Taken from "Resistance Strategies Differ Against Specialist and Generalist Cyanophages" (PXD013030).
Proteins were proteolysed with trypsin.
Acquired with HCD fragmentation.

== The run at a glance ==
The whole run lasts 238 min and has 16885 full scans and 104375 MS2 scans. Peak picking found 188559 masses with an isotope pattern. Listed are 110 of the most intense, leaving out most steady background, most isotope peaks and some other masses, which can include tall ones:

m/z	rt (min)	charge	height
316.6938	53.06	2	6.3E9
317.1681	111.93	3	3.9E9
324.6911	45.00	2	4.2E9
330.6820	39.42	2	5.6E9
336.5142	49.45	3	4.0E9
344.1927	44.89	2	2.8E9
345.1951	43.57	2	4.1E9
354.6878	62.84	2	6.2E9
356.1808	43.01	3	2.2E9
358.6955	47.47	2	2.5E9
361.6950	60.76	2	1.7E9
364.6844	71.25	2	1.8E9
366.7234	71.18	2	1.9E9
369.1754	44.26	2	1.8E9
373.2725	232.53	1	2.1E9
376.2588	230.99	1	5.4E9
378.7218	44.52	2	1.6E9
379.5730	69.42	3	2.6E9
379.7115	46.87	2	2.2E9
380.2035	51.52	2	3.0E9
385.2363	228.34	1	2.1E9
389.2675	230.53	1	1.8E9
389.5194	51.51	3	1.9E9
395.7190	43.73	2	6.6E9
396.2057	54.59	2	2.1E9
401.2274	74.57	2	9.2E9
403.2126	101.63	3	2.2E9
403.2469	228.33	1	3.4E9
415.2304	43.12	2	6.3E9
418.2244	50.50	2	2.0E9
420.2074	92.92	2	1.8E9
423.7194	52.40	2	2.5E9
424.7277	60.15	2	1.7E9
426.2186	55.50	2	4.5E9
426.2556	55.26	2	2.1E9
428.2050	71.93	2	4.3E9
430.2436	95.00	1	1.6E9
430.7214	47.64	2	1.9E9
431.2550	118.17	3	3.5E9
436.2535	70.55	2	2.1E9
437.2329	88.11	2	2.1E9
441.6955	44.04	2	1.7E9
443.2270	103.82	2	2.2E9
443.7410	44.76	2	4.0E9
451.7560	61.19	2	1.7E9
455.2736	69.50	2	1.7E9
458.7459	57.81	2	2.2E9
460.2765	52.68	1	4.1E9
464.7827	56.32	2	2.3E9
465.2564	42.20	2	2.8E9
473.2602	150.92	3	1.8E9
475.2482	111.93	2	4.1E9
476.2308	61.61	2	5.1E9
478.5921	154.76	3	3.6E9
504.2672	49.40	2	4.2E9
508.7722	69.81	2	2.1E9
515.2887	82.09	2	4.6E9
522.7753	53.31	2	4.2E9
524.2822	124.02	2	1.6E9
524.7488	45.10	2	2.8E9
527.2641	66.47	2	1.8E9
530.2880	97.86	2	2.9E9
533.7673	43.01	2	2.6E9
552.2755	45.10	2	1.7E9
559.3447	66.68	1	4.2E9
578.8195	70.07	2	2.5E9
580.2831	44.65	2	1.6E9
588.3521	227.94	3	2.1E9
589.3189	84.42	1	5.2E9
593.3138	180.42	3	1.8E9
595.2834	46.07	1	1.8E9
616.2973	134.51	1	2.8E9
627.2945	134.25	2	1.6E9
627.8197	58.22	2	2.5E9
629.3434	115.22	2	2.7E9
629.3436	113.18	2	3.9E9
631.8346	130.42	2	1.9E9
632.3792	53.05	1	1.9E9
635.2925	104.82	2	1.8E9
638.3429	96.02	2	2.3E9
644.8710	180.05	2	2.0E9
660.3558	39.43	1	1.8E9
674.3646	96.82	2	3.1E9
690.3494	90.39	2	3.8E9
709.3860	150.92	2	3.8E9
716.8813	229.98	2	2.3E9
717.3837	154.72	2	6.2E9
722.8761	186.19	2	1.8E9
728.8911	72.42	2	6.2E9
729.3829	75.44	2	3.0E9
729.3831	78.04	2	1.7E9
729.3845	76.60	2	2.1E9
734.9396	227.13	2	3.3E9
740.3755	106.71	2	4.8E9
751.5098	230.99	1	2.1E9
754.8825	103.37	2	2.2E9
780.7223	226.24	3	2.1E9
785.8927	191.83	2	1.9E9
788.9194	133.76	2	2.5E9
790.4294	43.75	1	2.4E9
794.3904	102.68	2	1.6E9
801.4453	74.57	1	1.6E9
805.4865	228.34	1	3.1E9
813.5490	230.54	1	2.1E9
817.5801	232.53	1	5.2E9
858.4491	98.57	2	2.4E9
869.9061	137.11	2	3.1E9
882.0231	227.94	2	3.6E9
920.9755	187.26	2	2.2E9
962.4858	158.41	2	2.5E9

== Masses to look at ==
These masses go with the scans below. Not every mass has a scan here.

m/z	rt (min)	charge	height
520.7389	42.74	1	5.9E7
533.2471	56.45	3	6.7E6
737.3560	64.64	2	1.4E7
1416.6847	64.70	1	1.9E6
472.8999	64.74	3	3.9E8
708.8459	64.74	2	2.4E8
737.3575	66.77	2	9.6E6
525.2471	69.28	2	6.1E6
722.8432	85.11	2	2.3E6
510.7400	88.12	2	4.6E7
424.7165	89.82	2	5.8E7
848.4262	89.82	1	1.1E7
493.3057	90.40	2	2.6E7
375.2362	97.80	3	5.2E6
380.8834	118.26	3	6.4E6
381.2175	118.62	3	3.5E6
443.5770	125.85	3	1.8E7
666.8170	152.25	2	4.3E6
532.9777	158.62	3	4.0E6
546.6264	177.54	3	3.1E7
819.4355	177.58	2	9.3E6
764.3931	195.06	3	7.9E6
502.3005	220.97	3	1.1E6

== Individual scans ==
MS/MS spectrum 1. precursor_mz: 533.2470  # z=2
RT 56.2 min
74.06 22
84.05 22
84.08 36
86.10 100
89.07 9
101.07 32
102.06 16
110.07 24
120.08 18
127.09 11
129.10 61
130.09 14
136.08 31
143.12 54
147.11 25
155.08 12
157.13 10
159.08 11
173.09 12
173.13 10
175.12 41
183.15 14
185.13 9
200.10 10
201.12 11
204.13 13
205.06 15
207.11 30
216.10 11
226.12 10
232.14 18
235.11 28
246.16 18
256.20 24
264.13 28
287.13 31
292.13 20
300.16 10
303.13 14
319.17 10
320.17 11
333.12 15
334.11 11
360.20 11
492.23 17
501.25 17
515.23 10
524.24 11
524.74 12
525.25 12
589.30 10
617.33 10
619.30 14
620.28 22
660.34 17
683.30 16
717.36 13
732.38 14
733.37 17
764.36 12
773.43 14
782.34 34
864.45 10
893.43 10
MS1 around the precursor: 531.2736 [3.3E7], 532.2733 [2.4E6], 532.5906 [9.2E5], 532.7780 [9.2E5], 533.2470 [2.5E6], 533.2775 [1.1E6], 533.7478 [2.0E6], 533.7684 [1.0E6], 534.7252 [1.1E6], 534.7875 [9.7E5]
Best candidate: M[+15.9949]GQIQMQ[+0.9840]GR
Match probability: 0.20
Alternatives: M[+15.9949]GQIQ[+0.9840]MQGR, 0.15; M[+15.9949]GQ[+0.9840]IQMQGR, 0.10; M[+15.9949]GQIQMQGR at M+1, 0.05
Peak labels (first sequence):
74.06 22 ?
84.05 22 imm(Q-NH3)
84.08 36 ?
86.10 100 imm(L/I)
89.07 9 ?
101.07 32 imm(Q)
102.06 16 ?
110.07 24 ?
120.08 18 ?
127.09 11 ?
129.10 61 ?
130.09 14 ?
136.08 31 ?
143.12 54 ?
147.11 25 ?
155.08 12 ?
157.13 10 ?
159.08 11 ?
173.09 12 ?
173.13 10 ?
175.12 41 y1
183.15 14 ?
185.13 9 ?
200.10 10 ?
201.12 11 ?
204.13 13 ?
205.06 15 b2
207.11 30 ?
216.10 11 ?
226.12 10 ?
232.14 18 y2
235.11 28 ?
246.16 18 ?
256.20 24 ?
264.13 28 ?
287.13 31 ?
292.13 20 ?
300.16 10 ?
303.13 14 ?
319.17 10 ?
320.17 11 ?
333.12 15 b3
334.11 11 ?
360.20 11 ?
492.23 17 y4
501.25 17 precursor-CH4SO 2+
515.23 10 ?
524.24 11 precursor-H2O 2+
524.74 12 precursor-H2O 2+ 13C
525.25 12 ?
589.30 10 ?
617.33 10 ?
619.30 14 ?
620.28 22 y5
660.34 17 ?
683.30 16 ?
717.36 13 ?
732.38 14 ?
733.37 17 y6
764.36 12 ?
773.43 14 ?
782.34 34 ?
864.45 10 ?
893.43 10 ?

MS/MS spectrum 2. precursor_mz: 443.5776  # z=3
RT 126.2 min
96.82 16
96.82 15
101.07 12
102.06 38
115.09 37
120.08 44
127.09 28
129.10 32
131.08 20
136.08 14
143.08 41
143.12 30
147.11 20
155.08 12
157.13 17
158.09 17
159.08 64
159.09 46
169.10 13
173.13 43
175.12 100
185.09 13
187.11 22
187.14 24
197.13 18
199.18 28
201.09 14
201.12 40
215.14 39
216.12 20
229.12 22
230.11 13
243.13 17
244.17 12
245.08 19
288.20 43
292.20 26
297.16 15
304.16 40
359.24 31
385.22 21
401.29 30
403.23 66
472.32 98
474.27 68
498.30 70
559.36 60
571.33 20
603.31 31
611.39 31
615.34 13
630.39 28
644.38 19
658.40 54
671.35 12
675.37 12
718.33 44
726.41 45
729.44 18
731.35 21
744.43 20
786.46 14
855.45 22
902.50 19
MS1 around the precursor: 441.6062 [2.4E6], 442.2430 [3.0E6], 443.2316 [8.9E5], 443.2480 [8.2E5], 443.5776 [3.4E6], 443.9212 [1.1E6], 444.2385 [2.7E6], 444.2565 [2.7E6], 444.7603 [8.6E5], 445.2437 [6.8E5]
Best candidate: LRDLLDEAVER
Match probability: 0.99
Peak labels:
96.82 16 ?
96.82 15 ?
101.07 12 ?
102.06 38 imm(E)
115.09 37 ?
120.08 44 ?
127.09 28 b2-NH3 2+
129.10 32 ?
131.08 20 ?
136.08 14 ?
143.08 41 ?
143.12 30 ?
147.11 20 ?
155.08 12 ?
157.13 17 ?
158.09 17 y1-NH3
159.08 64 ?
159.09 46 ?
169.10 13 ?
173.13 43 ?
175.12 100 y1
185.09 13 ?
187.11 22 ?
187.14 24 ?
197.13 18 ?
199.18 28 ?
201.09 14 ?
201.12 40 ?
215.14 39 ?
216.12 20 ?
229.12 22 ?
230.11 13 ?
243.13 17 ?
244.17 12 ?
245.08 19 ?
288.20 43 ?
292.20 26 ?
297.16 15 ?
304.16 40 y2
359.24 31 ?
385.22 21 b3
401.29 30 ?
403.23 66 y3
472.32 98 ?
474.27 68 y4
498.30 70 b4
559.36 60 ?
571.33 20 ?
603.31 31 y5
611.39 31 b5
615.34 13 ?
630.39 28 ?
644.38 19 ?
658.40 54 ?
671.35 12 ?
675.37 12 ?
718.33 44 y6
726.41 45 b6
729.44 18 ?
731.35 21 ?
744.43 20 ?
786.46 14 ?
855.45 22 b7
902.50 19 ?

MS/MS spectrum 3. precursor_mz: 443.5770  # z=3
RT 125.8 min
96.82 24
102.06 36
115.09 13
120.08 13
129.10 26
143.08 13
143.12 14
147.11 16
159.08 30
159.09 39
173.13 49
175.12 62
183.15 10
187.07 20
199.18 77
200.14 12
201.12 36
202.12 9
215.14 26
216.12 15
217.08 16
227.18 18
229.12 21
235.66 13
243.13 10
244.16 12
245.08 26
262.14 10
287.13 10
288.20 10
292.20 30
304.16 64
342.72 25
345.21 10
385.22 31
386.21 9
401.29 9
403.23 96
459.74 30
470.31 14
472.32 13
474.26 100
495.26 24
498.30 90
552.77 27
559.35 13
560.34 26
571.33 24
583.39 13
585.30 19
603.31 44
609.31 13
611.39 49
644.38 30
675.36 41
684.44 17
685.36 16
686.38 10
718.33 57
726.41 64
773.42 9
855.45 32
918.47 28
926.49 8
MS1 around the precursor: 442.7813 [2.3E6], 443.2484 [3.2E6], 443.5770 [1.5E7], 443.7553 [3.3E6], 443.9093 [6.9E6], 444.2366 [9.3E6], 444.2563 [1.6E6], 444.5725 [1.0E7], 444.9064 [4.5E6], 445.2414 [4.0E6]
The same precursor as scan 2 and at about the same time. Shared peaks include scan 2's b6, b7, y1, y2, y3, y4, y5 and y6.
Best candidate: LRDLLDEAVER
Match probability: 0.99
Peak labels:
96.82 24 ?
102.06 36 imm(E)
115.09 13 ?
120.08 13 ?
129.10 26 ?
143.08 13 ?
143.12 14 ?
147.11 16 ?
159.08 30 ?
159.09 39 ?
173.13 49 ?
175.12 62 y1
183.15 10 ?
187.07 20 ?
199.18 77 internal LL-CO
200.14 12 ?
201.12 36 internal DL-CO
202.12 9 y3 2+
215.14 26 ?
216.12 15 ?
217.08 16 internal DE-CO
227.18 18 internal LL
229.12 21 internal DL
235.66 13 ?
243.13 10 ?
244.16 12 ?
245.08 26 internal DE
262.14 10 ?
287.13 10 y2-NH3
288.20 10 ?
292.20 30 ?
304.16 64 y2
342.72 25 ?
345.21 10 ?
385.22 31 b3
386.21 9 ?
401.29 9 ?
403.23 96 y3
459.74 30 ?
470.31 14 a4
472.32 13 ?
474.26 100 y4
495.26 24 ?
498.30 90 b4
552.77 27 ?
559.35 13 ?
560.34 26 ?
571.33 24 ?
583.39 13 a5
585.30 19 y5-H2O
603.31 44 y5
609.31 13 ?
611.39 49 b5
644.38 30 ?
675.36 41 ?
684.44 17 ?
685.36 16 ?
686.38 10 ?
718.33 57 y6
726.41 64 b6
773.42 9 ?
855.45 32 b7
918.47 28 ?
926.49 8 b8

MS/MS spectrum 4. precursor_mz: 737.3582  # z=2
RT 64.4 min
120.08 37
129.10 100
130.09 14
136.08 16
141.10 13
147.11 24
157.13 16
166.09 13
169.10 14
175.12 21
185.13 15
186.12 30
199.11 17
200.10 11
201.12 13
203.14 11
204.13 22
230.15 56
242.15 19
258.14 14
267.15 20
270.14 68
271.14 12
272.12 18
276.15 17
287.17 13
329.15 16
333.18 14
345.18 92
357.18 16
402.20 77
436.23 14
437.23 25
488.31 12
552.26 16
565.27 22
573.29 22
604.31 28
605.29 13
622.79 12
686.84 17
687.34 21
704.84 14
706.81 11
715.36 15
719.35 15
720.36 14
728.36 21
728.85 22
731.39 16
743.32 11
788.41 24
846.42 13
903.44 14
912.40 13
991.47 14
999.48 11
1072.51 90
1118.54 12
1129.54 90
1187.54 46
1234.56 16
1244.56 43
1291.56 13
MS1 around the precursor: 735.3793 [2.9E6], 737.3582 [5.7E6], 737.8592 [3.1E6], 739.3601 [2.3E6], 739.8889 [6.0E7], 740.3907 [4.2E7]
Best candidate: TKDPED[+57.0215]GADLVEK
Match probability: 0.25
Alternatives: TKDPEDGAD[+57.0215]LVEK, 0.25; TKDPE[+57.0215]DGADLVEK, 0.15
Peak labels (first sequence):
120.08 37 ?
129.10 100 y1-H2O
130.09 14 y1-NH3
136.08 16 ?
141.10 13 ?
147.11 24 y1
157.13 16 ?
166.09 13 ?
169.10 14 ?
175.12 21 ?
185.13 15 ?
186.12 30 ?
199.11 17 ?
200.10 11 ?
201.12 13 ?
203.14 11 ?
204.13 22 ?
230.15 56 b2
242.15 19 ?
258.14 14 y2-H2O
267.15 20 ?
270.14 68 ?
271.14 12 ?
272.12 18 ?
276.15 17 y2
287.17 13 ?
329.15 16 ?
333.18 14 ?
345.18 92 b3
357.18 16 internal GADL
402.20 77 ?
436.23 14 ?
437.23 25 ?
488.31 12 y4
552.26 16 ?
565.27 22 y10 2+
573.29 22 ?
604.31 28 ?
605.29 13 ?
622.79 12 y11 2+
686.84 17 y12 2+
687.34 21 y12 2+ 13C
704.84 14 ?
706.81 11 ?
715.36 15 ?
719.35 15 ?
720.36 14 ?
728.36 21 precursor-H2O 2+
728.85 22 precursor-H2O 2+ 13C
731.39 16 y7
743.32 11 b6
788.41 24 ?
846.42 13 ?
903.44 14 y8
912.40 13 ?
991.47 14 ?
999.48 11 ?
1072.51 90 ?
1118.54 12 ?
1129.54 90 y10
1187.54 46 ?
1234.56 16 ?
1244.56 43 y11
1291.56 13 ?

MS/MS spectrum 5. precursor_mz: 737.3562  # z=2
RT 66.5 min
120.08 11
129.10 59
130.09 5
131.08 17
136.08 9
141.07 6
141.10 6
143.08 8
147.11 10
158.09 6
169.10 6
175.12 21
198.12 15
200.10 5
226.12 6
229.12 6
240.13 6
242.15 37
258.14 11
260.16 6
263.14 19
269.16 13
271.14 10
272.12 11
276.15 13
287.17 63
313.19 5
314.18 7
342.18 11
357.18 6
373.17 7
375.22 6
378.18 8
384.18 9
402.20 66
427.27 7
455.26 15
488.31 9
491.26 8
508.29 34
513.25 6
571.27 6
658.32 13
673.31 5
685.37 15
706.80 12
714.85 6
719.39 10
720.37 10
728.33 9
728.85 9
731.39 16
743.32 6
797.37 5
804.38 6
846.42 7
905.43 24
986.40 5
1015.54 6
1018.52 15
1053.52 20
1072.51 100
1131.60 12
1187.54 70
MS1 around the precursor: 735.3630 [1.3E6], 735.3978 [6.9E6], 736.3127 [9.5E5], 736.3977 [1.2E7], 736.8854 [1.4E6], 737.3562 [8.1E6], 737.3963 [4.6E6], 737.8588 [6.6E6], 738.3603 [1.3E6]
Best candidate: [+57.0215]-TKDPEDGADLVEK
Match probability: 0.85
Peak labels:
120.08 11 ?
129.10 59 y1-H2O
130.09 5 y1-NH3
131.08 17 a1
136.08 9 ?
141.07 6 ?
141.10 6 ?
143.08 8 ?
147.11 10 y1
158.09 6 ?
169.10 6 ?
175.12 21 ?
198.12 15 ?
200.10 5 ?
226.12 6 ?
229.12 6 internal DL
240.13 6 ?
242.15 37 ?
258.14 11 y2-H2O
260.16 6 ?
263.14 19 ?
269.16 13 b2-H2O
271.14 10 ?
272.12 11 ?
276.15 13 y2
287.17 63 b2
313.19 5 ?
314.18 7 ?
342.18 11 ?
357.18 6 internal GADL
373.17 7 ?
375.22 6 y3
378.18 8 ?
384.18 9 b3-H2O
402.20 66 b3
427.27 7 ?
455.26 15 ?
488.31 9 y4
491.26 8 ?
508.29 34 ?
513.25 6 ?
571.27 6 ?
658.32 13 y12 2+
673.31 5 ?
685.37 15 ?
706.80 12 ?
714.85 6 ?
719.39 10 ?
720.37 10 ?
728.33 9 ?
728.85 9 precursor-NH3 2+
731.39 16 y7
743.32 6 b6
797.37 5 ?
804.38 6 ?
846.42 7 y8
905.43 24 ?
986.40 5 b9
1015.54 6 ?
1018.52 15 ?
1053.52 20 ?
1072.51 100 y10
1131.60 12 ?
1187.54 70 y11

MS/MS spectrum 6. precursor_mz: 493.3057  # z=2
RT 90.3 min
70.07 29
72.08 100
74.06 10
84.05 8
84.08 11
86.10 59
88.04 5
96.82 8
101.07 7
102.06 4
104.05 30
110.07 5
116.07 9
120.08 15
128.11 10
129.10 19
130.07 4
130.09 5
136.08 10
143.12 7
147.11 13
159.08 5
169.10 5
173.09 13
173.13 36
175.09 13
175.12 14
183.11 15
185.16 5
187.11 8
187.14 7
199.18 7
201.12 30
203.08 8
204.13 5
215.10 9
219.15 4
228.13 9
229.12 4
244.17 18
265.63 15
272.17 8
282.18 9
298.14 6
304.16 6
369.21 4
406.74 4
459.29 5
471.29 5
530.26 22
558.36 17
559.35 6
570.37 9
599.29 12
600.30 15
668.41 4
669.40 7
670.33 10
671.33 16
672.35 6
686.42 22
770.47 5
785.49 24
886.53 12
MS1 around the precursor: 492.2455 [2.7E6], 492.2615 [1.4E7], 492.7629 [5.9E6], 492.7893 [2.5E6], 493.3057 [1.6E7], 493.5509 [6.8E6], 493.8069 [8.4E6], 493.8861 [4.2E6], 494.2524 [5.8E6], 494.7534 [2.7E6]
Best candidate: VTVQVQALK
Match probability: 0.99
Peak labels:
70.07 29 ?
72.08 100 imm(V)
74.06 10 imm(T)
84.05 8 imm(Q-NH3)
84.08 11 imm(K-NH3)
86.10 59 imm(L/I)
88.04 5 ?
96.82 8 ?
101.07 7 imm(Q)
102.06 4 ?
104.05 30 ?
110.07 5 ?
116.07 9 ?
120.08 15 ?
128.11 10 ?
129.10 19 y1-H2O
130.07 4 ?
130.09 5 y1-NH3
136.08 10 ?
143.12 7 ?
147.11 13 y1
159.08 5 ?
169.10 5 ?
173.09 13 ?
173.13 36 a2
175.09 13 ?
175.12 14 ?
183.11 15 b2-H2O
185.16 5 ?
187.11 8 ?
187.14 7 ?
199.18 7 ?
201.12 30 b2
203.08 8 ?
204.13 5 ?
215.10 9 ?
219.15 4 ?
228.13 9 internal VQ
229.12 4 ?
244.17 18 ?
265.63 15 ?
272.17 8 ?
282.18 9 b3-H2O
298.14 6 ?
304.16 6 ?
369.21 4 ?
406.74 4 ?
459.29 5 y4
471.29 5 ?
530.26 22 ?
558.36 17 y5
559.35 6 ?
570.37 9 ?
599.29 12 ?
600.30 15 ?
668.41 4 ?
669.40 7 ?
670.33 10 ?
671.33 16 ?
672.35 6 ?
686.42 22 y6
770.47 5 ?
785.49 24 y7
886.53 12 y8

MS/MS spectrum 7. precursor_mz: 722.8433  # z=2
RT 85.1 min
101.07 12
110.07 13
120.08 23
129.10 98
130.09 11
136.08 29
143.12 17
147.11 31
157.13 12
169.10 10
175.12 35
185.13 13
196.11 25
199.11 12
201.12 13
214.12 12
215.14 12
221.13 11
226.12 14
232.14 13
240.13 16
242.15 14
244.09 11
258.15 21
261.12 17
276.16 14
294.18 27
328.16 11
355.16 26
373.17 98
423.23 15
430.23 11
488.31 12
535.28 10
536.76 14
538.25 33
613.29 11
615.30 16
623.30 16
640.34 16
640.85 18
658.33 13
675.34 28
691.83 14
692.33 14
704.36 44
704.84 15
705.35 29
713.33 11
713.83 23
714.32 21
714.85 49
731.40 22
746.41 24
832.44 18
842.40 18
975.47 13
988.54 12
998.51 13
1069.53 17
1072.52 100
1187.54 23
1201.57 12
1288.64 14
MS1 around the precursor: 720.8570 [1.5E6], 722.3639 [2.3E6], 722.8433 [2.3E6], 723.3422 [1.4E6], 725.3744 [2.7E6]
Best candidate: TK[+27.9949]DPEDGADLVEK
Match probability: 0.30
Alternatives: [+27.9949]-TKDPEDGADLVEK, 0.30; T[+27.9949]KDPEDGADLVEK, 0.25
Peak labels (first sequence):
101.07 12 ?
110.07 13 ?
120.08 23 ?
129.10 98 y1-H2O
130.09 11 y1-NH3
136.08 29 ?
143.12 17 ?
147.11 31 y1
157.13 12 ?
169.10 10 ?
175.12 35 ?
185.13 13 ?
196.11 25 ?
199.11 12 ?
201.12 13 ?
214.12 12 ?
215.14 12 ?
221.13 11 ?
226.12 14 ?
232.14 13 ?
240.13 16 b2-H2O
242.15 14 ?
244.09 11 internal DGA
258.15 21 b2
261.12 17 ?
276.16 14 y2
294.18 27 ?
328.16 11 ?
355.16 26 b3-H2O
373.17 98 b3
423.23 15 ?
430.23 11 ?
488.31 12 y4
535.28 10 ?
536.76 14 y10 2+
538.25 33 ?
613.29 11 ?
615.30 16 ?
623.30 16 ?
640.34 16 ?
640.85 18 ?
658.33 13 ?
675.34 28 ?
691.83 14 ?
692.33 14 ?
704.36 44 ?
704.84 15 ?
705.35 29 ?
713.33 11 ?
713.83 23 precursor-H2O 2+
714.32 21 ?
714.85 49 ?
731.40 22 y7
746.41 24 ?
832.44 18 ?
842.40 18 ?
975.47 13 y9
988.54 12 ?
998.51 13 ?
1069.53 17 ?
1072.52 100 y10
1187.54 23 y11
1201.57 12 ?
1288.64 14 ?

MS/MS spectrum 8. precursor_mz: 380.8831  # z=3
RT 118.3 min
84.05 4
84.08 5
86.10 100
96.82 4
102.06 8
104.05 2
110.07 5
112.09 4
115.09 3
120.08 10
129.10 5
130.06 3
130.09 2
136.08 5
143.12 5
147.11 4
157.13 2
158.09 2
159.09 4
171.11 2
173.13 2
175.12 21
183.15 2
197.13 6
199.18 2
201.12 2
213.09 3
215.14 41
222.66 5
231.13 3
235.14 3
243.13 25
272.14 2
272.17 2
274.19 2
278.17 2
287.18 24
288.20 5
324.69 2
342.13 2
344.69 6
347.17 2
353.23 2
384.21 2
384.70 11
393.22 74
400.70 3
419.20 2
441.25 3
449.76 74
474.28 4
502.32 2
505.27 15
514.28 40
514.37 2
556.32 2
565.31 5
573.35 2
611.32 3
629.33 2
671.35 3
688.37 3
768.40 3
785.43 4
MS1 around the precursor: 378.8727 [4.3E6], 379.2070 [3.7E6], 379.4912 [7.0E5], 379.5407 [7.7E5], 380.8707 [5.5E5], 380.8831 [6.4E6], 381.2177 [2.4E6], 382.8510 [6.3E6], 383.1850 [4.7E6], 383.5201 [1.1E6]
Best candidate: LELPDELRR
Match probability: 0.99
Peak labels:
84.05 4 imm(E-H2O)
84.08 5 ?
86.10 100 imm(L/I)
96.82 4 ?
102.06 8 imm(E)
104.05 2 ?
110.07 5 ?
112.09 4 imm(R-NH3)
115.09 3 ?
120.08 10 ?
129.10 5 ?
130.06 3 ?
130.09 2 ?
136.08 5 ?
143.12 5 ?
147.11 4 ?
157.13 2 ?
158.09 2 y1-NH3
159.09 4 ?
171.11 2 ?
173.13 2 ?
175.12 21 y1
183.15 2 ?
197.13 6 ?
199.18 2 ?
201.12 2 ?
213.09 3 internal PD
215.14 41 a2
222.66 5 y3 2+
231.13 3 ?
235.14 3 ?
243.13 25 b2
272.14 2 ?
272.17 2 ?
274.19 2 ?
278.17 2 y4-H2O 2+
287.18 24 y4 2+
288.20 5 ?
324.69 2 ?
342.13 2 internal PDE
344.69 6 y5 2+
347.17 2 ?
353.23 2 ?
384.21 2 y6-H2O 2+
384.70 11 y6-NH3 2+
393.22 74 y6 2+
400.70 3 ?
419.20 2 ?
441.25 3 y7-NH3 2+
449.76 74 y7 2+
474.28 4 ?
502.32 2 ?
505.27 15 y8-H2O 2+
514.28 40 y8 2+
514.37 2 ?
556.32 2 y4-NH3
565.31 5 ?
573.35 2 y4
611.32 3 internal PDELR
629.33 2 ?
671.35 3 y5-NH3
688.37 3 y5
768.40 3 y6-NH3
785.43 4 y6

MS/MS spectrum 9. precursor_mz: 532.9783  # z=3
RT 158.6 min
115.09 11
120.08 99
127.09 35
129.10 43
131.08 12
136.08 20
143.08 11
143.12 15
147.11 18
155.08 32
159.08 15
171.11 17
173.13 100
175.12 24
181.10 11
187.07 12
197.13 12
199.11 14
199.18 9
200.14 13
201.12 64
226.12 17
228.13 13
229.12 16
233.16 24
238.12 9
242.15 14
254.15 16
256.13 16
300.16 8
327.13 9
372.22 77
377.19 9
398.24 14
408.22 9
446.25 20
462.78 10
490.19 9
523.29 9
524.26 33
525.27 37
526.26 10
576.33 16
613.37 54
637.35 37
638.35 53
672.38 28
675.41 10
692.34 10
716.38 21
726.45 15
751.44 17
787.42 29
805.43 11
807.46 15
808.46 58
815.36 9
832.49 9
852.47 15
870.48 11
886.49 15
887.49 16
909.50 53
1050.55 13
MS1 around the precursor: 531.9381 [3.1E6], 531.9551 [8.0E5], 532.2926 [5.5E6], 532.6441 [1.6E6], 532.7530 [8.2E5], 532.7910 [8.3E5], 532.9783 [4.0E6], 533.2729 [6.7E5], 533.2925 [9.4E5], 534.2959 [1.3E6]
Best candidate: MKLEGLPTLGAIPQK at M+1
Match probability: 0.85
Peak labels:
115.09 11 ?
120.08 99 ?
127.09 35 ?
129.10 43 y1-H2O
131.08 12 ?
136.08 20 ?
143.08 11 ?
143.12 15 ?
147.11 18 y1
155.08 32 ?
159.08 15 ?
171.11 17 ?
173.13 100 ?
175.12 24 ?
181.10 11 ?
187.07 12 ?
197.13 12 ?
199.11 14 ?
199.18 9 ?
200.14 13 ?
201.12 64 ?
226.12 17 ?
228.13 13 ?
229.12 16 ?
233.16 24 ?
238.12 9 ?
242.15 14 ?
254.15 16 ?
256.13 16 ?
300.16 8 ?
327.13 9 ?
372.22 77 y3
377.19 9 ?
398.24 14 ?
408.22 9 ?
446.25 20 ?
462.78 10 y9 2+
490.19 9 ?
523.29 9 ?
524.26 33 ?
525.27 37 ?
526.26 10 ?
576.33 16 ?
613.37 54 y6
637.35 37 ?
638.35 53 ?
672.38 28 b6
675.41 10 ?
692.34 10 ?
716.38 21 ?
726.45 15 y7
751.44 17 ?
787.42 29 ?
805.43 11 ?
807.46 15 ?
808.46 58 ?
815.36 9 ?
832.49 9 ?
852.47 15 b8-H2O
870.48 11 b8
886.49 15 ?
887.49 16 ?
909.50 53 ?
1050.55 13 ?

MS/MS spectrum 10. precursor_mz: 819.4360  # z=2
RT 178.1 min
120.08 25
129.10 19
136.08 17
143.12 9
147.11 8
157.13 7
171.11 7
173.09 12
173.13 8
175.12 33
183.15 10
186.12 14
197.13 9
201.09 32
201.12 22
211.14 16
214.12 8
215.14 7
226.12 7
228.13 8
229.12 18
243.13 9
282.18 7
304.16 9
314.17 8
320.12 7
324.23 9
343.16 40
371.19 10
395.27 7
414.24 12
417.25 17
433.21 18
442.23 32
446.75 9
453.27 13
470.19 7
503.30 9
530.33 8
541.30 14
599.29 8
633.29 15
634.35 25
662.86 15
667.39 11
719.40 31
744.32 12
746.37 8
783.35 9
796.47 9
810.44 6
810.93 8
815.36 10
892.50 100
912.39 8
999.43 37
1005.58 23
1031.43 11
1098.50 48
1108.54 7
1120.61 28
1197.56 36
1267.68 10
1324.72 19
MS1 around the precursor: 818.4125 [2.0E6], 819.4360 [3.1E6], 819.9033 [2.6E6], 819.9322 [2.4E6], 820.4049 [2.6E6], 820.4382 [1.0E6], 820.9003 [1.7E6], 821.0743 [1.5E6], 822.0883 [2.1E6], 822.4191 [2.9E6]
Best candidate: AELGFDLPQHILER
Match probability: 0.99
Peak labels:
120.08 25 imm(F)
129.10 19 ?
136.08 17 ?
143.12 9 internal LG-CO
147.11 8 ?
157.13 7 ?
171.11 7 internal LG
173.09 12 a2
173.13 8 ?
175.12 33 y1
183.15 10 internal LP-CO
186.12 14 ?
197.13 9 ?
201.09 32 b2
201.12 22 internal DL-CO
211.14 16 internal LP
214.12 8 ?
215.14 7 internal EL-CO
226.12 7 internal PQ
228.13 8 ?
229.12 18 internal DL
243.13 9 internal EL
282.18 7 ?
304.16 9 y2
314.17 8 b3
320.12 7 internal GFD
324.23 9 ?
343.16 40 ?
371.19 10 b4
395.27 7 ?
414.24 12 ?
417.25 17 y3
433.21 18 internal LGFD
442.23 32 ?
446.75 9 y7 2+
453.27 13 ?
470.19 7 ?
503.30 9 y8 2+
530.33 8 y4
541.30 14 ?
599.29 8 ?
633.29 15 b6
634.35 25 y10 2+
662.86 15 y11 2+
667.39 11 y5
719.40 31 y12 2+
744.32 12 ?
746.37 8 b7
783.35 9 ?
796.47 9 ?
810.44 6 precursor-H2O 2+
810.93 8 precursor-NH3 2+
815.36 10 ?
892.50 100 y7
912.39 8 ?
999.43 37 ?
1005.58 23 y8
1031.43 11 ?
1098.50 48 ?
1108.54 7 b10
1120.61 28 y9
1197.56 36 ?
1267.68 10 y10
1324.72 19 ?

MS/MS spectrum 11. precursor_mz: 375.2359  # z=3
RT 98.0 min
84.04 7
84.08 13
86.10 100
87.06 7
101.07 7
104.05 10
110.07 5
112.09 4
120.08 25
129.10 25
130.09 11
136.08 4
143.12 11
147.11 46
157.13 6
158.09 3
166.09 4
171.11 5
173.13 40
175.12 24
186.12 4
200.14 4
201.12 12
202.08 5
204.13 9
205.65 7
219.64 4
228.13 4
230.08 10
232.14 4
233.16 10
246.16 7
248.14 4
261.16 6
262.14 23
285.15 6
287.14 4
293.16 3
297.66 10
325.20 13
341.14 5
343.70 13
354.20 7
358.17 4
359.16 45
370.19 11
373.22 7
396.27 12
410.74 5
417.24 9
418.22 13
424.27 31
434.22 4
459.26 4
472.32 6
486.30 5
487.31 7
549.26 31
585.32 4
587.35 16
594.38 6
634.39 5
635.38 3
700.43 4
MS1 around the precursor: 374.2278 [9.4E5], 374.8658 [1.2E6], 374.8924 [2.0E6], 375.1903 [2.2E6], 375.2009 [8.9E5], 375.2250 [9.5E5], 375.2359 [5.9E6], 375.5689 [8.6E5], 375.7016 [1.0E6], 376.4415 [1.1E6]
Best candidate: RPAVLGINVGK
Match probability: 0.99
Peak labels:
84.04 7 ?
84.08 13 imm(K-NH3)
86.10 100 imm(L/I)
87.06 7 imm(N)
101.07 7 ?
104.05 10 ?
110.07 5 ?
112.09 4 imm(R-NH3)
120.08 25 ?
129.10 25 y1-H2O
130.09 11 y1-NH3
136.08 4 ?
143.12 11 ?
147.11 46 y1
157.13 6 ?
158.09 3 ?
166.09 4 ?
171.11 5 ?
173.13 40 ?
175.12 24 ?
186.12 4 y2-H2O
200.14 4 ?
201.12 12 ?
202.08 5 ?
204.13 9 y2
205.65 7 ?
219.64 4 ?
228.13 4 ?
230.08 10 ?
232.14 4 ?
233.16 10 ?
246.16 7 ?
248.14 4 ?
261.16 6 ?
262.14 23 ?
285.15 6 internal GIN
287.14 4 ?
293.16 3 ?
297.66 10 ?
325.20 13 b3
341.14 5 ?
343.70 13 ?
354.20 7 ?
358.17 4 ?
359.16 45 ?
370.19 11 ?
373.22 7 ?
396.27 12 a4
410.74 5 ?
417.24 9 y4
418.22 13 ?
424.27 31 b4
434.22 4 ?
459.26 4 ?
472.32 6 ?
486.30 5 ?
487.31 7 ?
549.26 31 ?
585.32 4 ?
587.35 16 y6
594.38 6 ?
634.39 5 ?
635.38 3 ?
700.43 4 y7

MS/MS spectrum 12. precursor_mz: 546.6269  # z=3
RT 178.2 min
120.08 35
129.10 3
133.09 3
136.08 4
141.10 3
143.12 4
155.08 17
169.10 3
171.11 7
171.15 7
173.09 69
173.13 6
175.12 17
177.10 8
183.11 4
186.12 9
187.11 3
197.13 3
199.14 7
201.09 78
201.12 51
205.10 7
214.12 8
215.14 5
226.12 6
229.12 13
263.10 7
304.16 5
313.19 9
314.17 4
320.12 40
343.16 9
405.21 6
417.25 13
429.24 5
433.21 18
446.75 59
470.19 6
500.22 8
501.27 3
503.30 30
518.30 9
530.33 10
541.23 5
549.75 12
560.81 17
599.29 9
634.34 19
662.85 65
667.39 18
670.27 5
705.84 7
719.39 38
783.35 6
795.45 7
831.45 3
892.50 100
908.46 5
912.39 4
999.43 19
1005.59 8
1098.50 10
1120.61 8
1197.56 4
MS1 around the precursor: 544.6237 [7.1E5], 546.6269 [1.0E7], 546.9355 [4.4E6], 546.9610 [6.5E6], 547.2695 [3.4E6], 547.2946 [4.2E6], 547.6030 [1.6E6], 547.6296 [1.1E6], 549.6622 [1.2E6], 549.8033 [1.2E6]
Same neutral mass as scan 10, in a different charge state and at about the same time. Shared peaks include that scan's y7, y7 2+, y8, y8 2+, y9, y10 2+, y11 2+ and y12 2+.
Best candidate: AELGFDLPQHILER
Match probability: 0.99
Peak labels:
120.08 35 imm(F)
129.10 3 ?
133.09 3 ?
136.08 4 ?
141.10 3 ?
143.12 4 internal LG-CO
155.08 17 ?
169.10 3 ?
171.11 7 internal LG
171.15 7 ?
173.09 69 a2
173.13 6 ?
175.12 17 y1
177.10 8 internal GF-CO
183.11 4 ?
186.12 9 ?
187.11 3 ?
197.13 3 ?
199.14 7 ?
201.09 78 b2
201.12 51 internal DL-CO
205.10 7 internal GF
214.12 8 ?
215.14 5 ?
226.12 6 internal PQ
229.12 13 internal DL
263.10 7 internal FD
304.16 5 y2
313.19 9 ?
314.17 4 b3
320.12 40 internal GFD
343.16 9 ?
405.21 6 ?
417.25 13 y3
429.24 5 ?
433.21 18 internal LGFD
446.75 59 y7 2+
470.19 6 ?
500.22 8 ?
501.27 3 ?
503.30 30 y8 2+
518.30 9 ?
530.33 10 y4
541.23 5 ?
549.75 12 ?
560.81 17 y9 2+
599.29 9 ?
634.34 19 y10 2+
662.85 65 y11 2+
667.39 18 y5
670.27 5 ?
705.84 7 ?
719.39 38 y12 2+
783.35 6 ?
795.45 7 y6
831.45 3 ?
892.50 100 y7
908.46 5 ?
912.39 4 ?
999.43 19 ?
1005.59 8 y8
1098.50 10 ?
1120.61 8 y9
1197.56 4 ?

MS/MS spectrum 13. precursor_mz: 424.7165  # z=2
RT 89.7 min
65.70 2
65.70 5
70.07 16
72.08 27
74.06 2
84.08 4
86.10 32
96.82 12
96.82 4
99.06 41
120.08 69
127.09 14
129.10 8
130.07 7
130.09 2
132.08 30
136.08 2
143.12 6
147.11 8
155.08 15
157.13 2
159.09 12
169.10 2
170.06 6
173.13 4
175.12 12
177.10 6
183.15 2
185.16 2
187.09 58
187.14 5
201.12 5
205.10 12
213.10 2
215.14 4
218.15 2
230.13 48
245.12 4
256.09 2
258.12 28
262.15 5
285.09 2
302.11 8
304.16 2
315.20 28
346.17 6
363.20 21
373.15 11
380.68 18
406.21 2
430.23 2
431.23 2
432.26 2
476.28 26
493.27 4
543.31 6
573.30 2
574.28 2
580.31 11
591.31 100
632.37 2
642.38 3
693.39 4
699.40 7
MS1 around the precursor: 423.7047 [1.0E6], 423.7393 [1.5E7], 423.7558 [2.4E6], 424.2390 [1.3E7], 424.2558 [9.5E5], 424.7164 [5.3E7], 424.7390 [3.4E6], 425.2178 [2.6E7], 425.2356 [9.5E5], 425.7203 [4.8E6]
Best candidate: AWDITSR
Match probability: 0.99
Peak labels:
65.70 2 ?
65.70 5 ?
70.07 16 ?
72.08 27 ?
74.06 2 imm(T)
84.08 4 ?
86.10 32 imm(L/I)
96.82 12 ?
96.82 4 ?
99.06 41 ?
120.08 69 ?
127.09 14 ?
129.10 8 ?
130.07 7 ?
130.09 2 ?
132.08 30 ?
136.08 2 ?
143.12 6 ?
147.11 8 ?
155.08 15 ?
157.13 2 ?
159.09 12 imm(W)
169.10 2 ?
170.06 6 ?
173.13 4 ?
175.12 12 y1
177.10 6 ?
183.15 2 ?
185.16 2 ?
187.09 58 ?
187.14 5 internal IT-CO
201.12 5 ?
205.10 12 ?
213.10 2 ?
215.14 4 internal IT
218.15 2 ?
230.13 48 a2
245.12 4 y2-NH3
256.09 2 ?
258.12 28 b2
262.15 5 y2
285.09 2 ?
302.11 8 internal WD
304.16 2 ?
315.20 28 ?
346.17 6 y3-NH3
363.20 21 y3
373.15 11 b3
380.68 18 y6-NH3 2+
406.21 2 ?
430.23 2 ?
431.23 2 ?
432.26 2 ?
476.28 26 y4
493.27 4 ?
543.31 6 ?
573.30 2 y5-H2O
574.28 2 y5-NH3
580.31 11 ?
591.31 100 y5
632.37 2 ?
642.38 3 ?
693.39 4 ?
699.40 7 ?

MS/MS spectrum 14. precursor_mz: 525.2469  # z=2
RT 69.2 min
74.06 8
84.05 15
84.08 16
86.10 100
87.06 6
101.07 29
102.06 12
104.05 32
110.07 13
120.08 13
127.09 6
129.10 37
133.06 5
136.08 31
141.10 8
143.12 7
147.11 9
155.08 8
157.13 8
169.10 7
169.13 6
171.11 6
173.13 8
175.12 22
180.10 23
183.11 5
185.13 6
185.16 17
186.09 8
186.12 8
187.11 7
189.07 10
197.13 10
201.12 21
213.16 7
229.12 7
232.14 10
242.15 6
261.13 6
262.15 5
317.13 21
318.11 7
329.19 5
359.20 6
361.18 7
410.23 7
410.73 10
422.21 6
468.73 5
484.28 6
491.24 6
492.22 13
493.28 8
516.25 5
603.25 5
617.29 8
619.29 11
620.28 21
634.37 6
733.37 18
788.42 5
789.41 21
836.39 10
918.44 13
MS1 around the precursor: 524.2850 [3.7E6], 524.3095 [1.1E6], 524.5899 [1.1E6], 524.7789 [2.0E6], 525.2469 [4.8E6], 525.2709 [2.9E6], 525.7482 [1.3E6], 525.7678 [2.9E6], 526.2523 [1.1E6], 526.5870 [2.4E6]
Best candidate: MGQIQMQ[+0.9840]GR
Match probability: 0.98
Peak labels:
74.06 8 ?
84.05 15 imm(Q-NH3)
84.08 16 ?
86.10 100 imm(L/I)
87.06 6 ?
101.07 29 imm(Q)
102.06 12 ?
104.05 32 imm(M)
110.07 13 ?
120.08 13 ?
127.09 6 ?
129.10 37 ?
133.06 5 ?
136.08 31 ?
141.10 8 ?
143.12 7 ?
147.11 9 ?
155.08 8 ?
157.13 8 ?
169.10 7 ?
169.13 6 ?
171.11 6 ?
173.13 8 ?
175.12 22 y1
180.10 23 ?
183.11 5 ?
185.13 6 ?
185.16 17 ?
186.09 8 ?
186.12 8 ?
187.11 7 ?
189.07 10 b2
197.13 10 ?
201.12 21 ?
213.16 7 ?
229.12 7 ?
232.14 10 y2
242.15 6 ?
261.13 6 ?
262.15 5 ?
317.13 21 b3
318.11 7 ?
329.19 5 ?
359.20 6 ?
361.18 7 y3
410.23 7 ?
410.73 10 ?
422.21 6 ?
468.73 5 ?
484.28 6 ?
491.24 6 ?
492.22 13 y4
493.28 8 ?
516.25 5 ?
603.25 5 y5-NH3
617.29 8 ?
619.29 11 ?
620.28 21 y5
634.37 6 ?
733.37 18 y6
788.42 5 ?
789.41 21 ?
836.39 10 ?
918.44 13 y8

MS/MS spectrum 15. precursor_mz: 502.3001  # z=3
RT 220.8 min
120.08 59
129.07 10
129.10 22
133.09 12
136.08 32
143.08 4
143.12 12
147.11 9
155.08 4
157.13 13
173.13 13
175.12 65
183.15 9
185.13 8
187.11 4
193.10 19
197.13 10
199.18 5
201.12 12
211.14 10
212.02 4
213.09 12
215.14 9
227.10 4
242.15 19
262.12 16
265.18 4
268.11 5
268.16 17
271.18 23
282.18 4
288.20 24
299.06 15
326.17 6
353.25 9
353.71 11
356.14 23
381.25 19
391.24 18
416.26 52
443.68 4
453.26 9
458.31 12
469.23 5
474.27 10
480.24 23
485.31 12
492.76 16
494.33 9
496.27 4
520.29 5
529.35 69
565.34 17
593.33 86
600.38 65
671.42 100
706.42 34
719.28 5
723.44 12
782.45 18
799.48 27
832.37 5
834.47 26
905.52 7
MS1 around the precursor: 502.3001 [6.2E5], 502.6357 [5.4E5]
Best candidate: LPDPGLLQAALQLR
Match probability: 0.99
Peak labels:
120.08 59 ?
129.07 10 ?
129.10 22 ?
133.09 12 ?
136.08 32 ?
143.08 4 internal AA
143.12 12 ?
147.11 9 ?
155.08 4 internal PG
157.13 13 internal AL-CO
173.13 13 ?
175.12 65 y1
183.15 9 a2
185.13 8 internal AL
187.11 4 ?
193.10 19 ?
197.13 10 ?
199.18 5 ?
201.12 12 ?
211.14 10 b2
212.02 4 ?
213.09 12 internal PD
215.14 9 ?
227.10 4 ?
242.15 19 internal LQ
262.12 16 ?
265.18 4 y4 2+
268.11 5 ?
268.16 17 internal PGL
271.18 23 y2-NH3
282.18 4 ?
288.20 24 y2
299.06 15 ?
326.17 6 b3
353.25 9 ?
353.71 11 ?
356.14 23 ?
381.25 19 internal PGLL
391.24 18 ?
416.26 52 y3
443.68 4 ?
453.26 9 ?
458.31 12 ?
469.23 5 ?
474.27 10 ?
480.24 23 b5
485.31 12 ?
492.76 16 ?
494.33 9 ?
496.27 4 ?
520.29 5 ?
529.35 69 y4
565.34 17 ?
593.33 86 b6
600.38 65 y5
671.42 100 y6
706.42 34 b7
719.28 5 ?
723.44 12 ?
782.45 18 y7-NH3
799.48 27 y7
832.37 5 ?
834.47 26 b8
905.52 7 b9

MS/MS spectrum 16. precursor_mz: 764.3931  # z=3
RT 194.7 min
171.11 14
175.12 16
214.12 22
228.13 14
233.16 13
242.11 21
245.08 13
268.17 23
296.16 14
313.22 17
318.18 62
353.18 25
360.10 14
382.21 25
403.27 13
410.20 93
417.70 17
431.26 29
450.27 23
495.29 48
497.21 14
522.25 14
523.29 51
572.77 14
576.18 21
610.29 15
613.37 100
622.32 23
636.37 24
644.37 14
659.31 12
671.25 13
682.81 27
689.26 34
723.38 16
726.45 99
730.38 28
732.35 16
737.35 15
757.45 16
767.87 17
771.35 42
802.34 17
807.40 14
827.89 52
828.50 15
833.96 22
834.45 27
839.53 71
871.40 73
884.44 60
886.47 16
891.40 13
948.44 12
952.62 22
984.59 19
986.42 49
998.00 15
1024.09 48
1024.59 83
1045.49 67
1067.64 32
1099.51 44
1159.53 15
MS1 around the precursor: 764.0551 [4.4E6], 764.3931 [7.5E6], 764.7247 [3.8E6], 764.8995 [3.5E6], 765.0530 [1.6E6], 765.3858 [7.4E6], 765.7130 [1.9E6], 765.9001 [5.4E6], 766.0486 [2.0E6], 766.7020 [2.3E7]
Best candidate: TPIEQHHAETYGVALQALQGK
Match probability: 0.75
Peak labels:
171.11 14 a2
175.12 16 ?
214.12 22 ?
228.13 14 ?
233.16 13 ?
242.11 21 ?
245.08 13 ?
268.17 23 ?
296.16 14 ?
313.22 17 ?
318.18 62 ?
353.18 25 ?
360.10 14 ?
382.21 25 ?
403.27 13 ?
410.20 93 ?
417.70 17 ?
431.26 29 ?
450.27 23 ?
495.29 48 ?
497.21 14 ?
522.25 14 b9 2+
523.29 51 ?
572.77 14 b10 2+
576.18 21 ?
610.29 15 ?
613.37 100 ?
622.32 23 ?
636.37 24 ?
644.37 14 y6
659.31 12 ?
671.25 13 ?
682.81 27 b12 2+
689.26 34 ?
723.38 16 ?
726.45 99 ?
730.38 28 ?
732.35 16 b13 2+
737.35 15 ?
757.45 16 y7
767.87 17 b14 2+
771.35 42 ?
802.34 17 ?
807.40 14 ?
827.89 52 ?
828.50 15 y8
833.96 22 ?
834.45 27 ?
839.53 71 ?
871.40 73 ?
884.44 60 ?
886.47 16 ?
891.40 13 ?
948.44 12 ?
952.62 22 ?
984.59 19 y10
986.42 49 ?
998.00 15 ?
1024.09 48 ?
1024.59 83 ?
1045.49 67 ?
1067.64 32 ?
1099.51 44 ?
1159.53 15 ?

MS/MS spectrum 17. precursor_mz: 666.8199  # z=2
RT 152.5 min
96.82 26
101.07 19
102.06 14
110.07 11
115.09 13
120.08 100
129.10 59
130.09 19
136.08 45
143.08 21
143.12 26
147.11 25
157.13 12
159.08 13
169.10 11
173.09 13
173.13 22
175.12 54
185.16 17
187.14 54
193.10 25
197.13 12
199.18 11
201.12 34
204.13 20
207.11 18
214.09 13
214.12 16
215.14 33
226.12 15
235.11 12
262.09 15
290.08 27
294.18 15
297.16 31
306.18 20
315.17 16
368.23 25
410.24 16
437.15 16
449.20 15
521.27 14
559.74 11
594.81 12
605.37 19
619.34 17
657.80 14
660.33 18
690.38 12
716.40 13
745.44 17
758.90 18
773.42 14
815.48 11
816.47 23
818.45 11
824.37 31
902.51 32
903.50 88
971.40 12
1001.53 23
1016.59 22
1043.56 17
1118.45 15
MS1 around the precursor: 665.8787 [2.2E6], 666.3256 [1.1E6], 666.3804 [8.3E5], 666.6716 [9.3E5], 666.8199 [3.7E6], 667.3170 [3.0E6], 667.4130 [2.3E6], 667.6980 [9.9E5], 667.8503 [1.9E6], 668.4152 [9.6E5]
Best candidate: C[+57.0215]EFYQPLTFK
Match probability: 0.98
Peak labels:
96.82 26 ?
101.07 19 imm(Q)
102.06 14 imm(E)
110.07 11 ?
115.09 13 ?
120.08 100 imm(F)
129.10 59 y1-H2O
130.09 19 y1-NH3
136.08 45 imm(Y)
143.08 21 ?
143.12 26 ?
147.11 25 y1
157.13 12 ?
159.08 13 ?
169.10 11 ?
173.09 13 ?
173.13 22 ?
175.12 54 ?
185.16 17 ?
187.14 54 ?
193.10 25 ?
197.13 12 ?
199.18 11 ?
201.12 34 ?
204.13 20 ?
207.11 18 ?
214.09 13 ?
214.12 16 ?
215.14 33 ?
226.12 15 ?
235.11 12 ?
262.09 15 a2
290.08 27 b2
294.18 15 y2
297.16 31 ?
306.18 20 ?
315.17 16 ?
368.23 25 ?
410.24 16 ?
437.15 16 b3
449.20 15 ?
521.27 14 ?
559.74 11 ?
594.81 12 ?
605.37 19 y5
619.34 17 ?
657.80 14 ?
660.33 18 ?
690.38 12 ?
716.40 13 y6-NH3
745.44 17 ?
758.90 18 ?
773.42 14 ?
815.48 11 ?
816.47 23 ?
818.45 11 ?
824.37 31 ?
902.51 32 ?
903.50 88 ?
971.40 12 ?
1001.53 23 ?
1016.59 22 ?
1043.56 17 y8
1118.45 15 ?
Probably mixed in: AAATISANASAIIR (2+, m/z 665.38): b2 143.08, y1 175.12, b3 214.12, b4 315.17, y8 815.48, y9 902.51

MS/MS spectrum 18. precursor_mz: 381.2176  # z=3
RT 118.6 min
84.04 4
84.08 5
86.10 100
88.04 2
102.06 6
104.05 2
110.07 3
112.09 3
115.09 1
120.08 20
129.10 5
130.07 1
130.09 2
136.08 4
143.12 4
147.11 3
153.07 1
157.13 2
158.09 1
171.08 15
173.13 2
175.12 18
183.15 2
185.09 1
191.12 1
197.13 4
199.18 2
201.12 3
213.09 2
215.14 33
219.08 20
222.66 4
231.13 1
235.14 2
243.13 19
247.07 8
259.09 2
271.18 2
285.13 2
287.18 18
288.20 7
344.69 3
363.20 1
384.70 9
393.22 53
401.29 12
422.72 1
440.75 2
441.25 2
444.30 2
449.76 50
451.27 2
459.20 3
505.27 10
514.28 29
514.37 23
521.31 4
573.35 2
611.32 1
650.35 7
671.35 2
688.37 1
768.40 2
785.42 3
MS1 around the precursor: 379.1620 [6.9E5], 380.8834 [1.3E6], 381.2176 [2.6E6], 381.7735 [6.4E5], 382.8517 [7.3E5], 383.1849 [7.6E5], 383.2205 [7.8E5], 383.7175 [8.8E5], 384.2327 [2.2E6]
Best candidate: LELPDELRR at M+1
Match probability: 0.98
Peak labels:
84.04 4 imm(E-H2O)
84.08 5 ?
86.10 100 imm(L/I)
88.04 2 imm(D)
102.06 6 imm(E)
104.05 2 ?
110.07 3 ?
112.09 3 imm(R-NH3)
115.09 1 ?
120.08 20 ?
129.10 5 ?
130.07 1 ?
130.09 2 ?
136.08 4 ?
143.12 4 ?
147.11 3 ?
153.07 1 ?
157.13 2 ?
158.09 1 y1-NH3
171.08 15 ?
173.13 2 ?
175.12 18 y1
183.15 2 ?
185.09 1 internal PD-CO
191.12 1 ?
197.13 4 ?
199.18 2 ?
201.12 3 ?
213.09 2 internal PD
215.14 33 a2
219.08 20 ?
222.66 4 y3 2+
231.13 1 ?
235.14 2 ?
243.13 19 b2
247.07 8 ?
259.09 2 ?
271.18 2 ?
285.13 2 ?
287.18 18 y4 2+
288.20 7 ?
344.69 3 y5 2+
363.20 1 ?
384.70 9 y6-NH3 2+
393.22 53 y6 2+
401.29 12 ?
422.72 1 ?
440.75 2 y7-H2O 2+
441.25 2 y7-NH3 2+
444.30 2 y3
449.76 50 y7 2+
451.27 2 ?
459.20 3 ?
505.27 10 y8-H2O 2+
514.28 29 y8 2+
514.37 23 ?
521.31 4 ?
573.35 2 y4
611.32 1 internal PDELR
650.35 7 ?
671.35 2 y5-NH3
688.37 1 y5
768.40 2 y6-NH3
785.42 3 y6

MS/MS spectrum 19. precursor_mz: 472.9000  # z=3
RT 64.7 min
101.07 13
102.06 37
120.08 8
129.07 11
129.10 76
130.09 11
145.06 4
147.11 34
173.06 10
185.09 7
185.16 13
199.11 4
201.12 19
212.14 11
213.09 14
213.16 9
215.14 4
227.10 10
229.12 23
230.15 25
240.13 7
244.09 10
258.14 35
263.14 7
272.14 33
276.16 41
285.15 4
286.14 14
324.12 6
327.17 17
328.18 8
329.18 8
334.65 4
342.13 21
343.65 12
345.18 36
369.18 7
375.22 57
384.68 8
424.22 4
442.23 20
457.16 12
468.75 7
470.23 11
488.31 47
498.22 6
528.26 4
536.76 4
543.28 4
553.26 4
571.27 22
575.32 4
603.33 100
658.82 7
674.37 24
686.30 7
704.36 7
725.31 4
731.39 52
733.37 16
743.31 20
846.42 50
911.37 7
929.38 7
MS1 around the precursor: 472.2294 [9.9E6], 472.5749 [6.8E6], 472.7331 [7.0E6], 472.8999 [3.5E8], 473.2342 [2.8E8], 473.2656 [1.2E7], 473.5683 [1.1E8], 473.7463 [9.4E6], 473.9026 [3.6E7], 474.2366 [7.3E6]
Relative to scan 5, the neutral mass is about 57.02 Da lighter. Shared peaks include scan 5's y1, y2, y3, y4, y7 and y8. Moved by the same mass: that scan's b2 to 230.15, b3 to 345.18, b6 to 686.30, b9 to 929.38.
Best candidate: TKDPEDGADLVEK
Match probability: 0.99
Peak labels:
101.07 13 internal GA-CO
102.06 37 imm(E)
120.08 8 ?
129.07 11 internal GA
129.10 76 y1-H2O
130.09 11 y1-NH3
145.06 4 internal DG-CO
147.11 34 y1
173.06 10 internal DG
185.09 7 internal DP-CO
185.16 13 internal LV-CO
199.11 4 internal PE-CO
201.12 19 internal DL-CO
212.14 11 b2-H2O
213.09 14 internal DP
213.16 9 internal LV
215.14 4 ?
227.10 10 internal PE
229.12 23 internal DL
230.15 25 b2
240.13 7 ?
244.09 10 internal DGA
258.14 35 y2-H2O
263.14 7 ?
272.14 33 ?
276.16 41 y2
285.15 4 ?
286.14 14 b5 2+
324.12 6 internal DPE-H2O
327.17 17 b3-H2O
328.18 8 internal DLV
329.18 8 ?
334.65 4 b6-H2O 2+
342.13 21 internal DPE
343.65 12 b6 2+
345.18 36 b3
369.18 7 ?
375.22 57 y3
384.68 8 ?
424.22 4 b4-H2O
442.23 20 b4
457.16 12 internal DPED
468.75 7 ?
470.23 11 internal KDPE
488.31 47 y4
498.22 6 ?
528.26 4 ?
536.76 4 y10 2+
543.28 4 a5
553.26 4 b5-H2O
571.27 22 b5
575.32 4 ?
603.33 100 y5
658.82 7 ?
674.37 24 y6
686.30 7 b6
704.36 7 ?
725.31 4 b7-H2O
731.39 52 y7
733.37 16 ?
743.31 20 ?
846.42 50 y8
911.37 7 b9-H2O
929.38 7 b9

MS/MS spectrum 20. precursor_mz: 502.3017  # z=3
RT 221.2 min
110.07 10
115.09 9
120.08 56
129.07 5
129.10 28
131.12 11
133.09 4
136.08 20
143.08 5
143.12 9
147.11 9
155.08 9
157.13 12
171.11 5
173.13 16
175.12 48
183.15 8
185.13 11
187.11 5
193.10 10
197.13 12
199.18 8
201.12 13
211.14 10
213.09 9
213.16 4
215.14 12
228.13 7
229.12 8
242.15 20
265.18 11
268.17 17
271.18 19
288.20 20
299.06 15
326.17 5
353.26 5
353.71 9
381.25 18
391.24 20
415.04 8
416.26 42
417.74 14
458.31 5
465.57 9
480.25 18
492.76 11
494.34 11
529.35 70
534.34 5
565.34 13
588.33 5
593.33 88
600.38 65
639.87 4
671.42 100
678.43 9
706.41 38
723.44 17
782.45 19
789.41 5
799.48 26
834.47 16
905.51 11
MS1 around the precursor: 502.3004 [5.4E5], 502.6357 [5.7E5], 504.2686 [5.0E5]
Same precursor as scan 15 and at about the same time. Recurring here: scan 15's y1, y2, y3, y4, y4 2+, y5, y6 and y7.
Best candidate: LPDPGLLQAALQLR
Match probability: 0.98
Peak labels:
110.07 10 ?
115.09 9 internal AA-CO
120.08 56 ?
129.07 5 ?
129.10 28 ?
131.12 11 ?
133.09 4 ?
136.08 20 ?
143.08 5 internal AA
143.12 9 internal GL-CO
147.11 9 ?
155.08 9 internal PG
157.13 12 internal AL-CO
171.11 5 internal GL
173.13 16 ?
175.12 48 y1
183.15 8 a2
185.13 11 internal AL
187.11 5 ?
193.10 10 ?
197.13 12 ?
199.18 8 ?
201.12 13 ?
211.14 10 b2
213.09 9 internal PD
213.16 4 ?
215.14 12 ?
228.13 7 ?
229.12 8 ?
242.15 20 internal LQ
265.18 11 y4 2+
268.17 17 internal PGL
271.18 19 y2-NH3
288.20 20 y2
299.06 15 ?
326.17 5 b3
353.26 5 ?
353.71 9 ?
381.25 18 internal PGLL
391.24 20 ?
415.04 8 ?
416.26 42 y3
417.74 14 ?
458.31 5 ?
465.57 9 ?
480.25 18 b5
492.76 11 ?
494.34 11 ?
529.35 70 y4
534.34 5 ?
565.34 13 a6
588.33 5 ?
593.33 88 b6
600.38 65 y5
639.87 4 ?
671.42 100 y6
678.43 9 ?
706.41 38 b7
723.44 17 ?
782.45 19 y7-NH3
789.41 5 ?
799.48 26 y7
834.47 16 b8
905.51 11 b9

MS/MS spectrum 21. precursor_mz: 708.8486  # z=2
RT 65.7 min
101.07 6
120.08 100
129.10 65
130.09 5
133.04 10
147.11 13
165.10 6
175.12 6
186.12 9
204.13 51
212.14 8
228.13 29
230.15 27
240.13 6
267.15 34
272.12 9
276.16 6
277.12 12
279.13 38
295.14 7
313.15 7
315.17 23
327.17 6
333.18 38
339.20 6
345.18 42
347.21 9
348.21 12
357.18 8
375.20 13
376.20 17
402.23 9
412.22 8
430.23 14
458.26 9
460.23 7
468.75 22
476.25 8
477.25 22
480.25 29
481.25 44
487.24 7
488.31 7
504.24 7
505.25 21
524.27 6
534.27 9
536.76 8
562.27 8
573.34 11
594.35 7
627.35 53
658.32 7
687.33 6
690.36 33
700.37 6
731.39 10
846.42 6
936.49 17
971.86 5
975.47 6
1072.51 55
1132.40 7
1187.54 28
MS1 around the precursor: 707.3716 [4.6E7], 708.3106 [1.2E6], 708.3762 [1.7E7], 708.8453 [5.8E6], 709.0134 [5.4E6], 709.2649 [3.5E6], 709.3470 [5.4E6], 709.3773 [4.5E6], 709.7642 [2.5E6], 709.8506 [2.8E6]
The same neutral mass as scan 19, in a different charge state. Recurring here: that scan's b2, b3, y1, y2, y4, y7, y8 and y10 2+.
Best candidate: TKDPEDGADLVEK
Match probability: 0.99
Peak labels:
101.07 6 ?
120.08 100 ?
129.10 65 y1-H2O
130.09 5 y1-NH3
133.04 10 ?
147.11 13 y1
165.10 6 ?
175.12 6 ?
186.12 9 ?
204.13 51 ?
212.14 8 b2-H2O
228.13 29 ?
230.15 27 b2
240.13 6 ?
267.15 34 ?
272.12 9 ?
276.16 6 y2
277.12 12 ?
279.13 38 ?
295.14 7 ?
313.15 7 ?
315.17 23 ?
327.17 6 b3-H2O
333.18 38 ?
339.20 6 ?
345.18 42 b3
347.21 9 ?
348.21 12 ?
357.18 8 internal GADL
375.20 13 ?
376.20 17 ?
402.23 9 ?
412.22 8 ?
430.23 14 ?
458.26 9 ?
460.23 7 ?
468.75 22 ?
476.25 8 ?
477.25 22 ?
480.25 29 ?
481.25 44 ?
487.24 7 ?
488.31 7 y4
504.24 7 ?
505.25 21 ?
524.27 6 ?
534.27 9 ?
536.76 8 y10 2+
562.27 8 b11-H2O 2+
573.34 11 ?
594.35 7 ?
627.35 53 ?
658.32 7 y12 2+
687.33 6 ?
690.36 33 ?
700.37 6 ?
731.39 10 y7
846.42 6 y8
936.49 17 ?
971.86 5 ?
975.47 6 y9
1072.51 55 y10
1132.40 7 ?
1187.54 28 y11

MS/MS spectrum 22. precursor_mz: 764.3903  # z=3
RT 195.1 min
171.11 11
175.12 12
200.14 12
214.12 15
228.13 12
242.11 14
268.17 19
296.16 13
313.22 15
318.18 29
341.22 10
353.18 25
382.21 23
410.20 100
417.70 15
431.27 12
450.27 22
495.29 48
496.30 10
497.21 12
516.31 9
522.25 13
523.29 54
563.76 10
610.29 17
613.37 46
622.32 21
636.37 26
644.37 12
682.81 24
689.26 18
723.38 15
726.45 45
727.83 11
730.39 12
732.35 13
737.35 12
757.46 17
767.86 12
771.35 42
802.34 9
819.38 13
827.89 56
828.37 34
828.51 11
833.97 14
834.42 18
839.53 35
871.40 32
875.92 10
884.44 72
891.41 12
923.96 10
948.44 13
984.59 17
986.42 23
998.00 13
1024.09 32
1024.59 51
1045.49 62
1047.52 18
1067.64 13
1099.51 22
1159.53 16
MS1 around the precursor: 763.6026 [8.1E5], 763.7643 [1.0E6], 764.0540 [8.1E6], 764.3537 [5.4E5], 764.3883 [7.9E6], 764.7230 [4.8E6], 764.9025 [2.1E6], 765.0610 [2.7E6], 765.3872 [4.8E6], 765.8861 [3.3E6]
Best candidate: TPIEQHHAETYGVALQALQGK
Match probability: 0.70
Peak labels:
171.11 11 a2
175.12 12 ?
200.14 12 ?
214.12 15 ?
228.13 12 ?
242.11 14 ?
268.17 19 ?
296.16 13 ?
313.22 15 ?
318.18 29 ?
341.22 10 ?
353.18 25 ?
382.21 23 ?
410.20 100 ?
417.70 15 ?
431.27 12 ?
450.27 22 ?
495.29 48 ?
496.30 10 ?
497.21 12 ?
516.31 9 y5
522.25 13 b9 2+
523.29 54 ?
563.76 10 b10-H2O 2+
610.29 17 ?
613.37 46 ?
622.32 21 ?
636.37 26 ?
644.37 12 y6
682.81 24 b12 2+
689.26 18 ?
723.38 15 ?
726.45 45 ?
727.83 11 ?
730.39 12 ?
732.35 13 b13 2+
737.35 12 ?
757.46 17 y7
767.86 12 b14 2+
771.35 42 ?
802.34 9 ?
819.38 13 ?
827.89 56 ?
828.37 34 ?
828.51 11 ?
833.97 14 ?
834.42 18 ?
839.53 35 ?
871.40 32 ?
875.92 10 ?
884.44 72 ?
891.41 12 ?
923.96 10 b17 2+
948.44 13 ?
984.59 17 y10
986.42 23 ?
998.00 13 ?
1024.09 32 ?
1024.59 51 ?
1045.49 62 ?
1047.52 18 ?
1067.64 13 ?
1099.51 22 ?
1159.53 16 ?

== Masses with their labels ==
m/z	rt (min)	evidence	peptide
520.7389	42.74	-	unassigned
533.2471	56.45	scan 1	M[+15.9949]GQIQMQ[+0.9840]GR (only a guess)
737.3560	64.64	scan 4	TKDPED[+57.0215]GADLVEK (only a guess)
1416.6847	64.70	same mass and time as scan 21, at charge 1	TKDPEDGADLVEK
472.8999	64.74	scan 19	TKDPEDGADLVEK
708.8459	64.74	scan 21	TKDPEDGADLVEK
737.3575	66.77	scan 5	[+57.0215]-TKDPEDGADLVEK
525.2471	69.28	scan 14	MGQIQMQ[+0.9840]GR
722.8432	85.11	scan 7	TK[+27.9949]DPEDGADLVEK (site uncertain)
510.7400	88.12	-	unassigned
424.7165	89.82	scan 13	AWDITSR
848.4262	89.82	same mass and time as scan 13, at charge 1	AWDITSR
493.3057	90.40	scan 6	VTVQVQALK
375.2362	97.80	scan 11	RPAVLGINVGK
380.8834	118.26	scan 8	LELPDELRR
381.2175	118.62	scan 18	LELPDELRR at M+1
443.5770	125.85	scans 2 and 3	LRDLLDEAVER
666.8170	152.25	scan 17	C[+57.0215]EFYQPLTFK
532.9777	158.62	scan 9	MKLEGLPTLGAIPQK at M+1
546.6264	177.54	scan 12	AELGFDLPQHILER
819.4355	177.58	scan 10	AELGFDLPQHILER
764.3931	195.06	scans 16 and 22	TPIEQHHAETYGVALQALQGK (uncertain)
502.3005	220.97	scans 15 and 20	LPDPGLLQAALQLR